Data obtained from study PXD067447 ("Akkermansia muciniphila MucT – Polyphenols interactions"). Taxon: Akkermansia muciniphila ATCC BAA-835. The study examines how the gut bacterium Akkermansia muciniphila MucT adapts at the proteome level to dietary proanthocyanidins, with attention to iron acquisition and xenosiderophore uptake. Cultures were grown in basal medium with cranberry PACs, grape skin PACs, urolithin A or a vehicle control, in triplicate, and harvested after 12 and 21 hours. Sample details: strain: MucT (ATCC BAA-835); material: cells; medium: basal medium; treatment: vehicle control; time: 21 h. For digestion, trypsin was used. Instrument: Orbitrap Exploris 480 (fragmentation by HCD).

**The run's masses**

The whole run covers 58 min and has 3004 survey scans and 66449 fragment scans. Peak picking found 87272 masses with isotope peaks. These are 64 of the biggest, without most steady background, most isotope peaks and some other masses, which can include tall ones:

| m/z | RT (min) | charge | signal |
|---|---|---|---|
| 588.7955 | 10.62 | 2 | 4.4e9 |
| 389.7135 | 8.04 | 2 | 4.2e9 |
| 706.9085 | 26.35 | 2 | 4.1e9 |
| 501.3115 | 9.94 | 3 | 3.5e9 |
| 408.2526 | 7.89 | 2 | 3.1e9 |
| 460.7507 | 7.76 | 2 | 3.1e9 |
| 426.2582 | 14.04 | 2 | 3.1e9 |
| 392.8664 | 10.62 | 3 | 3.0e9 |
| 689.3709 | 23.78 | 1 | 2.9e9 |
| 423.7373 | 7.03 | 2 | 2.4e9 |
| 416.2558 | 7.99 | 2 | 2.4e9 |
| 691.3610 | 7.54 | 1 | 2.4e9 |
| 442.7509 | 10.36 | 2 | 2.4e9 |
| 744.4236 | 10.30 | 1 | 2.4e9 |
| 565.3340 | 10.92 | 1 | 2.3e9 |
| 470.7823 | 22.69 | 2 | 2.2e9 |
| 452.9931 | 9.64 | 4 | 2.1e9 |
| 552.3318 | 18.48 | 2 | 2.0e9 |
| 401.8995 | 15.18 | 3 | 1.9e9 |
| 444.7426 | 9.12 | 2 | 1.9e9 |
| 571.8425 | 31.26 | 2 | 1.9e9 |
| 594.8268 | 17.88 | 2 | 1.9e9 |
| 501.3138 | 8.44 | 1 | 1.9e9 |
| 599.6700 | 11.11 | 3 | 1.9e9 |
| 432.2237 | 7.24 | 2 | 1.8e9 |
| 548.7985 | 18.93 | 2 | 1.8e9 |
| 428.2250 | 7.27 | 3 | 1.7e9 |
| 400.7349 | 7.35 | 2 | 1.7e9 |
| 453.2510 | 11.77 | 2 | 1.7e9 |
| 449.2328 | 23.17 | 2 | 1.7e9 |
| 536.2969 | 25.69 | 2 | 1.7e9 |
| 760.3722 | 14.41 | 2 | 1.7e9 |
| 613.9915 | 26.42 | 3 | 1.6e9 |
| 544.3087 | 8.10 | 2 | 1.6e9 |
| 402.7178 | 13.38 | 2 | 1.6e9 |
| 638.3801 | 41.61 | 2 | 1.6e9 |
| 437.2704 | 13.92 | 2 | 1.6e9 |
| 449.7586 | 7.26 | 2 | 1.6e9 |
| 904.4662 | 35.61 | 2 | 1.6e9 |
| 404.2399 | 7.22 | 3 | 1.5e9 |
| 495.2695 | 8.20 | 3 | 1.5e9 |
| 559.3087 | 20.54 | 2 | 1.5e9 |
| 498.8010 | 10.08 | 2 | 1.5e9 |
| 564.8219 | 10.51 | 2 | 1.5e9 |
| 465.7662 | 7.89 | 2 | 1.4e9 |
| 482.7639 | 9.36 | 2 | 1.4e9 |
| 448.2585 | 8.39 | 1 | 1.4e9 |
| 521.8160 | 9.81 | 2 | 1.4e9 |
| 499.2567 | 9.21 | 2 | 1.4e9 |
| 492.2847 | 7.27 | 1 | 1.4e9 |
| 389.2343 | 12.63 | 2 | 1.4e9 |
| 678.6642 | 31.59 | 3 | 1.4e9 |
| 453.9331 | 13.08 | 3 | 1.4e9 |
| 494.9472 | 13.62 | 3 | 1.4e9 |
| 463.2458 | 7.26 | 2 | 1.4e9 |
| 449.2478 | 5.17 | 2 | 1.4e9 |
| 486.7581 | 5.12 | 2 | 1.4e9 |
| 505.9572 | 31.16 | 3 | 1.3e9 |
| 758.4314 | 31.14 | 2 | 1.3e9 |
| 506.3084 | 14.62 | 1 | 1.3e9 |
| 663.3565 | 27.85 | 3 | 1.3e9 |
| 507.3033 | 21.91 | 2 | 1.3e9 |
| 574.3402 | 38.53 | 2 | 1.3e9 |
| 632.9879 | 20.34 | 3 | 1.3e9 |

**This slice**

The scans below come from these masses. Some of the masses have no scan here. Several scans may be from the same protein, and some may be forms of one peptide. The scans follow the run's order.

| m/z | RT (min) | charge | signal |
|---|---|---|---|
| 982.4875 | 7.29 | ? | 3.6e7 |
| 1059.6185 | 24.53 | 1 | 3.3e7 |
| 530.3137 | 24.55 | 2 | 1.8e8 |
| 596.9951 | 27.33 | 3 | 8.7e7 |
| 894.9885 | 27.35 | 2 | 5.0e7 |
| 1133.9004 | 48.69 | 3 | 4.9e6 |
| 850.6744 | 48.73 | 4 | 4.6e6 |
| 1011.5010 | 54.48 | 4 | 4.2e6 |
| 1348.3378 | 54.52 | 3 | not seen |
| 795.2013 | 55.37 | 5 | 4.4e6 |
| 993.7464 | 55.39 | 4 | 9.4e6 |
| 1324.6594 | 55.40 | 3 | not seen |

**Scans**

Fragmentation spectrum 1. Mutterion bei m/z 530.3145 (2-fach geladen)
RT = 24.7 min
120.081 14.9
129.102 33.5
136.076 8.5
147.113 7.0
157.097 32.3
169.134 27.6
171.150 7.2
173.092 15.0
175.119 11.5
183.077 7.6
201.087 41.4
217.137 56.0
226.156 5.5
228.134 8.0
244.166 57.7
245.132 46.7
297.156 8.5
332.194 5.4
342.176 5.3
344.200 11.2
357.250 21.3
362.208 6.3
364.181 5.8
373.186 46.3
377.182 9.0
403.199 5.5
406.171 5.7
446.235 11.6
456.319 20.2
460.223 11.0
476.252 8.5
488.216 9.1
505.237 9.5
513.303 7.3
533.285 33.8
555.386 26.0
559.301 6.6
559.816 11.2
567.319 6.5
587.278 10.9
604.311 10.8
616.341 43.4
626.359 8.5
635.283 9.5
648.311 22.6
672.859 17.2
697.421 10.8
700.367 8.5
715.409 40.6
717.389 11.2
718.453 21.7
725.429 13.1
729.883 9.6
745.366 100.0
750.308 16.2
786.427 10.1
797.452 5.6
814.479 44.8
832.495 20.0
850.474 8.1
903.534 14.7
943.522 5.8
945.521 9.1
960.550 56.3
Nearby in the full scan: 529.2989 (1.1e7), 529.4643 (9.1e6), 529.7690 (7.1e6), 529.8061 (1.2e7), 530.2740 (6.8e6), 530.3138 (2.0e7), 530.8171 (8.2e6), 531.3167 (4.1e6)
Likeliest peptide: VGANYVVLPK (secure)
Protein: Cytidyltransferase-related domain protein (Amuc_1591, B2ULM4)
Annotated peaks:
mz,ion
244.166,y2
960.550,y9
129.102,a2
157.097,b2
555.386,y5
718.453,y6
357.250,y3
456.319,y4
832.495,y7
903.534,y8
587.278,b6-NH3
604.311,b6
505.237,b5
488.216,b5-NH3
377.182,internal NYV
136.076,Y immonium
476.252,internal NYVV
228.134,b3
147.113,y1
362.208,internal YVV
943.522,y9-NH3
406.171,internal GANY
226.156,y2-H2O
342.176,b4

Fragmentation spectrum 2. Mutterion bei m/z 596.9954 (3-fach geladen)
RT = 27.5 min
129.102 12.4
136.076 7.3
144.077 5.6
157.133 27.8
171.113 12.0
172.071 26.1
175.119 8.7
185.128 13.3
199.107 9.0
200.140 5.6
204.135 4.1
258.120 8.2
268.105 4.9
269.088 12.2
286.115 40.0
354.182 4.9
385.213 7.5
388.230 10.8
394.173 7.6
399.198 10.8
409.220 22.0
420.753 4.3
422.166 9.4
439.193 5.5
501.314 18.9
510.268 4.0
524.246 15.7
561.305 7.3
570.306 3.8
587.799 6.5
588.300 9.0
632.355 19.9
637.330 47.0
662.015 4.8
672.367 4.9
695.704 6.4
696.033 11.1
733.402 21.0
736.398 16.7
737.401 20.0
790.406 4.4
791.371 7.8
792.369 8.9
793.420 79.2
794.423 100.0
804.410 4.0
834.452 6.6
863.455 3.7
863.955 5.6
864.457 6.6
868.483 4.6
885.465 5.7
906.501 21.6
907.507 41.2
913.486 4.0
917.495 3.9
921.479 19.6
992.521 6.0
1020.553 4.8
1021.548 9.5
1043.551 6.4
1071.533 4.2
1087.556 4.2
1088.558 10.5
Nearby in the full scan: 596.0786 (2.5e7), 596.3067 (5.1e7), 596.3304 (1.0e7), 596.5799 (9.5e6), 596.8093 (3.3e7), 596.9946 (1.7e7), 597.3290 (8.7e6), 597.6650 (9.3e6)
Likeliest peptide: TPPKFTPVSTTMLVNR (secure)
Protein: Cytidyltransferase-related domain protein (Amuc_1591, B2ULM4)
Annotated peaks:
mz,ion
409.220,y7-NH3++
733.402,y6
632.355,y5
921.479,y8
501.314,y4
171.113,a2
388.230,y3
199.107,b2
175.119,y1
385.213,b7++
834.452,y7
672.367,b6
1020.553,y9
868.483,b8
570.306,b11-H2O++
Likely also present: NGNLGVLDYAR (2+), giving b2 172.071, b3 286.115, b4 399.198, y4 524.246, y5 637.330, y6 736.398, y7 793.420, y8 906.501

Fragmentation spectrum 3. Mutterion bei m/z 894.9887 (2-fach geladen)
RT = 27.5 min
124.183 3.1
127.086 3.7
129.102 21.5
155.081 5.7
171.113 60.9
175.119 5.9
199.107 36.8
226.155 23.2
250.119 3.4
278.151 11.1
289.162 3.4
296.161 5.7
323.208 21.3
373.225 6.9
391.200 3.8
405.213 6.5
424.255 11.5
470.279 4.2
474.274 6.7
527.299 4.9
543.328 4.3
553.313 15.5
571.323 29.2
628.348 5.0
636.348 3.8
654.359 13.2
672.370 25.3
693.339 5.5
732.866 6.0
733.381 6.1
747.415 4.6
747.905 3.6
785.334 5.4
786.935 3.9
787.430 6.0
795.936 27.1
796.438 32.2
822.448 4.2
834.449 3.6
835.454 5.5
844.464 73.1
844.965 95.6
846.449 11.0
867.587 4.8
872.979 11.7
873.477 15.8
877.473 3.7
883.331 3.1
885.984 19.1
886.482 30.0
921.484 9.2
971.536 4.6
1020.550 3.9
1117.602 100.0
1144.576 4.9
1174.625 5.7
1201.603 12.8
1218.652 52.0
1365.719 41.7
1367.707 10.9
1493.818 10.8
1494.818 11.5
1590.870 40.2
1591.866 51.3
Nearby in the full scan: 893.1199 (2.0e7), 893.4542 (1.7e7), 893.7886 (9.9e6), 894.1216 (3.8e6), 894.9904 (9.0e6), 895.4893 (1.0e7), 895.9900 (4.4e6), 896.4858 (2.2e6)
The same neutral mass as scan 2, in a different charge state and at about the same time. The peaks in common include scan 2's b2, b6, y1, y7, y8 and y9.
Likeliest peptide: TPPKFTPVSTTMLVNR (secure)
Protein: Cytidyltransferase-related domain protein (Amuc_1591, B2ULM4)
Annotated peaks:
mz,ion
1117.602,y10
844.965,y15++ isotope
844.464,y15++
171.113,a2
1218.652,y11
1591.866,y14 isotope
1365.719,y12
1590.870,y14
199.107,b2
796.438,y14++ isotope
886.482,p-NH3++
571.323,b5
795.936,y14++
672.370,b6
226.155,internal PK
323.208,internal PPK
885.984,p-H2O++
553.313,b5-H2O
654.359,b6-H2O
1494.818,y13 isotope
424.255,b4
278.151,b3-H2O
1493.818,y13
921.484,y8
373.225,internal PKF
474.274,internal PKFT
787.430,y14-NH3++
175.119,y1
296.161,b3
835.454,y15-H2O++
747.415,y13++
543.328,a5
470.279,internal PPKF
786.935,y14-H2O++
1020.550,y9
834.449,y7
289.162,y2

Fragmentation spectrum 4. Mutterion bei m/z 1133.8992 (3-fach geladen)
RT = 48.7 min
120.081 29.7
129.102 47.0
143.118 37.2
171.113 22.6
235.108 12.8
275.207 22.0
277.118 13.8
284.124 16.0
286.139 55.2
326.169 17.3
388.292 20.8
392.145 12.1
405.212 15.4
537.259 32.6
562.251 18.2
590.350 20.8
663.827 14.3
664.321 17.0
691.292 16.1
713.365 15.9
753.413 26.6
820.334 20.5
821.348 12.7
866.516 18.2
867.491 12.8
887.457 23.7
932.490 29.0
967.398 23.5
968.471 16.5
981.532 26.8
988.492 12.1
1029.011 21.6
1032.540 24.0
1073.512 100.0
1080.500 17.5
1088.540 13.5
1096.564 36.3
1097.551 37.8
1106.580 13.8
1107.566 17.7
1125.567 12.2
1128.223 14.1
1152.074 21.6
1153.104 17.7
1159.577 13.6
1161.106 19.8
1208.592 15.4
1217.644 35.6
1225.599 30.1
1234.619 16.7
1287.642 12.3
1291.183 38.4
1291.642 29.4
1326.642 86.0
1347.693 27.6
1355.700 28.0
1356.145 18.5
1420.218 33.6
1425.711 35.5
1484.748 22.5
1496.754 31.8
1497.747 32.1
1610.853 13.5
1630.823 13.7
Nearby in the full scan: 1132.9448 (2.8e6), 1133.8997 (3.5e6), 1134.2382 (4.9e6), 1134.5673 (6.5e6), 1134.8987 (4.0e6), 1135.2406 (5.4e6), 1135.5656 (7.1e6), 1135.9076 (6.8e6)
Likeliest peptide: GLDFEEEFLQEKPDILAVTEDDLYSDIKK (secure)
Protein: Cytidyltransferase-related domain protein (Amuc_1591, B2ULM4)
Annotated peaks:
mz,ion
1326.642,y11
286.139,b3
129.102,y1-H2O
143.118,a2
1096.564,y9
1425.711,y12
1497.747,y13 isotope
1496.754,y13
1225.599,y10
120.081,F immonium
981.532,y8
753.413,y6
967.398,b8
171.113,b2
275.207,y2
1152.074,y20-NH3++
1029.011,b18-NH3++
590.350,y5
388.292,y3
820.334,b7
562.251,b5
1080.500,b9
326.169,internal PDI
691.292,b6
713.365,y12++
663.827,y11++
1128.223,p-NH3+++
277.118,internal FE
392.145,internal DFE

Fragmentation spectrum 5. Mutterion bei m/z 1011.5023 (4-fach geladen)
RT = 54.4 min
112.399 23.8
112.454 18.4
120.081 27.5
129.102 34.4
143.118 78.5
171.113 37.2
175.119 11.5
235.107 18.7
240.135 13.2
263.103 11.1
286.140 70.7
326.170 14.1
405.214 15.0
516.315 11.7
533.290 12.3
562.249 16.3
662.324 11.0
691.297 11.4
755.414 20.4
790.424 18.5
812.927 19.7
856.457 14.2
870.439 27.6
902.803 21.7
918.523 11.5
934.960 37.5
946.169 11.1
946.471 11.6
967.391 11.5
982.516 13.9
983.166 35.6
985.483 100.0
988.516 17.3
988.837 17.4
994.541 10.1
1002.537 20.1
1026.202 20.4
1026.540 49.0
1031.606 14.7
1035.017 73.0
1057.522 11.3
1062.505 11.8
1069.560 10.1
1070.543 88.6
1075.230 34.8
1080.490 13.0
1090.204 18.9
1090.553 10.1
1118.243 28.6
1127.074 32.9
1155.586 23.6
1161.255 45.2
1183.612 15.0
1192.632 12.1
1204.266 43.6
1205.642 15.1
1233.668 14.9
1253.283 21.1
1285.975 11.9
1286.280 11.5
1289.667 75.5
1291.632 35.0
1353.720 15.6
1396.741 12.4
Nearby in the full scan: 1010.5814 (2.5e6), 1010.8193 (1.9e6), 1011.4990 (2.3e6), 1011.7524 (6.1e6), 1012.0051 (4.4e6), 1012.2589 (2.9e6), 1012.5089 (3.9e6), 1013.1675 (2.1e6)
Relative to scan 4, this peptide measures about 643.30 Da heavier. Shared peaks include that scan's b2, b3, b5, b6, b8 and b9. Moved by the same mass, divided by the ion's charge: that scan's y2 to 918.523 (y7 here), y3 to 1031.606 (y8 here), y5 to 1233.668 (y10 here), y6 to 1396.741 (y11 here), y11++ to 985.483 (y16++ here).
Likeliest peptide: GLDFEEEFLQEKPDILAVTEDDLYSDIKKELC[Propionamide]AR (favoured)
Protein: Cytidyltransferase-related domain protein (Amuc_1591, B2ULM4), if the peptide is right
Annotated peaks:
mz,ion
985.483,y16++
1070.543,y18++
143.118,a2
1289.667,y22++
1035.017,y17++
286.140,b3
1026.540,y26+++ isotope
1161.255,y29+++
1204.266,y30+++
934.960,y15++
171.113,b2
1291.632,y32+++
1075.230,y27+++
1127.074,y19++
1118.243,y28+++
870.439,y14++
120.081,F immonium
902.803,y23+++
1253.283,y31+++
1026.202,y26+++
755.414,y12++
812.927,y13++
235.107,internal DF-CO
790.424,y6
988.516,y25+++
562.249,b5
1353.720,y23++
1183.612,y20++
1233.668,y10
1031.606,y8
326.170,internal PDI
1080.490,b9
1396.741,y11
533.290,y4
516.315,y8++
918.523,y7
175.119,y1
967.391,b8
691.297,b6
263.103,internal DF
662.324,y5

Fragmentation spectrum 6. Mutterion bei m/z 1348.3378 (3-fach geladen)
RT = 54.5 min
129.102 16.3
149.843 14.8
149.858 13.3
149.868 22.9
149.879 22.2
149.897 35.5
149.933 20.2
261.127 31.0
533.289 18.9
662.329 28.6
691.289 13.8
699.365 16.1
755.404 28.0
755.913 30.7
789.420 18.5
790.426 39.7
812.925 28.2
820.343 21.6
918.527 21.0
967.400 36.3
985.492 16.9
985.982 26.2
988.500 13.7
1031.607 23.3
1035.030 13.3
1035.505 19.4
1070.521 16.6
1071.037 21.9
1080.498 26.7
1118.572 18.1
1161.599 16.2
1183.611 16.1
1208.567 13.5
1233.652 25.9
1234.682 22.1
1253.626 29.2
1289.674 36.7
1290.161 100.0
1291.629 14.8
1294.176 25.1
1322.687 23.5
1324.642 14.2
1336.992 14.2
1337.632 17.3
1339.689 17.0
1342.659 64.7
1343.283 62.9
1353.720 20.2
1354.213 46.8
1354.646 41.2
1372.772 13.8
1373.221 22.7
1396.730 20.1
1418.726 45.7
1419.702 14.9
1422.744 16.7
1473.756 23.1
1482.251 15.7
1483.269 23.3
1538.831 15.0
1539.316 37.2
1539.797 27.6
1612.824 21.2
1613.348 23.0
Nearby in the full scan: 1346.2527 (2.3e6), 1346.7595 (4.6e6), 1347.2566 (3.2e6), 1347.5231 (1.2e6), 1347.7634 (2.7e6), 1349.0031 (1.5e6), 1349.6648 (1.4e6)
Relative to scan 4, the neutral mass is about 643.32 Da heavier. Recurring here: scan 4's b6, b7, b8 and b9. Shifted by that mass, divided by the ion's charge: that scan's y2 to 918.527 (y7 here), y3 to 1031.607 (y8 here), y5 to 1233.652 (y10 here), y6 to 1396.730 (y11 here), y11++ to 985.492 (y16++ here).
Likeliest peptide: GLDFEEEFLQEKPDILAVTEDDLYSDIKKELC[Propionamide]AR (favoured)
Protein: Cytidyltransferase-related domain protein (Amuc_1591, B2ULM4), if the peptide is right
Annotated peaks:
mz,ion
1342.659,p-NH3+++
1354.213,y23++ isotope
790.426,y6
1289.674,y22++
967.400,b8
755.913,y12++ isotope
662.329,y5
812.925,y13++
755.404,y12++
1080.498,b9
1233.652,y10
1031.607,y8
1473.756,y25-NH3++
820.343,b7
918.527,y7
1353.720,y23++
1396.730,y11
533.289,y4
1118.572,y19-NH3++
985.492,y16++
1070.521,y18++
1183.611,y20++
1482.251,y25++
1291.629,y32+++
691.289,b6
1208.567,b10
1035.030,y17++

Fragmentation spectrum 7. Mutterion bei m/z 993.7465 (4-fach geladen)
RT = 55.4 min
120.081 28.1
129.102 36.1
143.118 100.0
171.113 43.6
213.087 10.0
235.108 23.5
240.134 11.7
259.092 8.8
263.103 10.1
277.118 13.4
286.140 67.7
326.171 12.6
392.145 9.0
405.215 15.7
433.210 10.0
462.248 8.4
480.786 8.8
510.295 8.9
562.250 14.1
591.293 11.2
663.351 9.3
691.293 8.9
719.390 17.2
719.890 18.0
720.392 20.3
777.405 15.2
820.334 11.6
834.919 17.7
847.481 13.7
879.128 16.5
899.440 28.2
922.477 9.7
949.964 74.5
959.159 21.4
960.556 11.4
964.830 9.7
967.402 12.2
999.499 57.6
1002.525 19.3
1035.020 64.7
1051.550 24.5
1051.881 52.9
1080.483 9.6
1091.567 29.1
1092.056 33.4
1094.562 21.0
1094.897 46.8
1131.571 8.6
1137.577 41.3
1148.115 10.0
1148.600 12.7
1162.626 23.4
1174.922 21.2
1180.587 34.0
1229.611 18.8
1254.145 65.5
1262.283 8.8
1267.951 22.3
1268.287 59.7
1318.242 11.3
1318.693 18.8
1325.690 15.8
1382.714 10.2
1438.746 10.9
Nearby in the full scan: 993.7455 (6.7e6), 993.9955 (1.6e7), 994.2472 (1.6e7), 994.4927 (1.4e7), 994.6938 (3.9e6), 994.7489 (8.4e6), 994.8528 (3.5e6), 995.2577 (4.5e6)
Compared with scan 4, this peptide measures about 572.28 Da heavier. Shared peaks include scan 4's b2, b3, b5, b6, b7, b8 and b9. Moved by the same mass, divided by the ion's charge: that scan's y2 to 847.481 (y7 here), y3 to 960.556 (y8 here), y5 to 1162.626 (y10 here), y6 to 1325.690 (y11 here), y11++ to 949.964 (y16++ here).
Likeliest peptide: GLDFEEEFLQEKPDILAVTEDDLYSDIKKELCAR (secure)
Protein: Cytidyltransferase-related domain protein (Amuc_1591, B2ULM4)
Annotated peaks:
mz,ion
143.118,a2
949.964,y16++
286.140,b3
1254.145,y22++
1035.020,y18++
1268.287,y32+++ isotope
999.499,y17++
1051.881,y27+++ isotope
1094.897,y28+++ isotope
171.113,b2
1137.577,y29+++
1180.587,y30+++
1091.567,y19++
899.440,y15++
120.081,F immonium
1051.550,y27+++
235.108,internal DF-CO
1162.626,y10
1267.951,y32+++
1094.562,y28+++
720.392,y12++ isotope
1002.525,y26+++
1229.611,y31+++
719.890,y12++
834.919,y14++
719.390,y6
879.128,y23+++
1325.690,y11
405.215,a4
777.405,y13++
562.250,b5
847.481,y7
277.118,internal FE
326.171,internal PDI
967.402,b8
820.334,b7
960.556,y8
591.293,y5
1382.714,y24++
263.103,internal DF
433.210,b4
1148.115,y20++
213.087,internal PD
964.830,y25+++
1080.483,b9
663.351,y11++
392.145,internal DFE
510.295,internal PDILA
691.293,b6
480.786,y8++
259.092,internal EE
462.248,y4

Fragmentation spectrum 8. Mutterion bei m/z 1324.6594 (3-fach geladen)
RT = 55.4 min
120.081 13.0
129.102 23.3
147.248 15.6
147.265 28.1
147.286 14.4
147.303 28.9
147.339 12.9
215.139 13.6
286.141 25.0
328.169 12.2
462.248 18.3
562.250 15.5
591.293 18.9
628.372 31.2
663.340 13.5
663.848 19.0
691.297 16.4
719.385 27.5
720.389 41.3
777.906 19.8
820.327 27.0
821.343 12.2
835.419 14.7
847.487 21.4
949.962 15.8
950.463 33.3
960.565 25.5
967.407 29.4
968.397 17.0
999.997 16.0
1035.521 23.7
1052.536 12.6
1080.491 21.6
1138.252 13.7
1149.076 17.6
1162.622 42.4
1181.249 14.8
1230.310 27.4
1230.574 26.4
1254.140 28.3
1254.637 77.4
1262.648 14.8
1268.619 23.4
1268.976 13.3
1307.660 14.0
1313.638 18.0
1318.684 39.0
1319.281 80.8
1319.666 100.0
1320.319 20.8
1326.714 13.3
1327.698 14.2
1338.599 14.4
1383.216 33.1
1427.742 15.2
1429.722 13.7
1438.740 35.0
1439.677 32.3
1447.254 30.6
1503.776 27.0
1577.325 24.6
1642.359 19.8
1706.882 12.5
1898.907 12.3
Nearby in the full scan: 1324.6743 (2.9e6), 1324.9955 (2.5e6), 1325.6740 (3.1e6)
The same neutral mass as scan 7, at another charge and at about the same time. The peaks in common include scan 7's y5, y6, y7, y8, y10, y11++, y16++ and y22++.
Likeliest peptide: GLDFEEEFLQEKPDILAVTEDDLYSDIKKELCAR (probable)
Protein: Cytidyltransferase-related domain protein (Amuc_1591, B2ULM4)
Annotated peaks:
mz,ion
1254.637,y22++ isotope
1162.622,y10
950.463,y16++ isotope
967.407,b8
1254.140,y22++
719.385,y6
820.327,b7
960.565,y8
286.141,b3
1080.491,b9
847.487,y7
591.293,y5
462.248,y4
691.297,b6
949.962,y16++
562.250,b5
1307.660,y11-H2O
663.340,y11++
120.081,F immonium
1898.907,y16

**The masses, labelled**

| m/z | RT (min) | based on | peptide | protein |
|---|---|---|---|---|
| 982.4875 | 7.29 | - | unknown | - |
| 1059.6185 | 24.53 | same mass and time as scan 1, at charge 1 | VGANYVVLPK | Cytidyltransferase-related domain protein (B2ULM4) |
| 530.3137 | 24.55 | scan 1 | VGANYVVLPK | Cytidyltransferase-related domain protein (B2ULM4) |
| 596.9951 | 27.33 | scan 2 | TPPKFTPVSTTMLVNR | Cytidyltransferase-related domain protein (B2ULM4) |
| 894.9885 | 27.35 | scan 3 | TPPKFTPVSTTMLVNR | Cytidyltransferase-related domain protein (B2ULM4) |
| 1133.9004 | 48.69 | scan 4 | GLDFEEEFLQEKPDILAVTEDDLYSDIKK | Cytidyltransferase-related domain protein (B2ULM4) |
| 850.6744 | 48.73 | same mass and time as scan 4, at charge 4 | GLDFEEEFLQEKPDILAVTEDDLYSDIKK | Cytidyltransferase-related domain protein (B2ULM4) |
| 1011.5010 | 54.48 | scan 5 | GLDFEEEFLQEKPDILAVTEDDLYSDIKKELC[Propionamide]AR (uncertain) | Cytidyltransferase-related domain protein (B2ULM4), if the peptide is right |
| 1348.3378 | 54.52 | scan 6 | GLDFEEEFLQEKPDILAVTEDDLYSDIKKELC[Propionamide]AR (uncertain) | Cytidyltransferase-related domain protein (B2ULM4), if the peptide is right |
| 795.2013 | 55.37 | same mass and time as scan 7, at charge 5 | GLDFEEEFLQEKPDILAVTEDDLYSDIKKELCAR | Cytidyltransferase-related domain protein (B2ULM4) |
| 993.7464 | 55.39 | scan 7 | GLDFEEEFLQEKPDILAVTEDDLYSDIKKELCAR | Cytidyltransferase-related domain protein (B2ULM4) |
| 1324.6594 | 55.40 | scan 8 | GLDFEEEFLQEKPDILAVTEDDLYSDIKKELCAR | Cytidyltransferase-related domain protein (B2ULM4) |

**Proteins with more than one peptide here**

- Scans 1, 2, 3, 4, 7 and 8: 4 peptides of Cytidyltransferase-related domain protein (Amuc_1591, B2ULM4). These scans cover residues 78-137 of its 363 residues. Scans 5 and 6 may belong here too.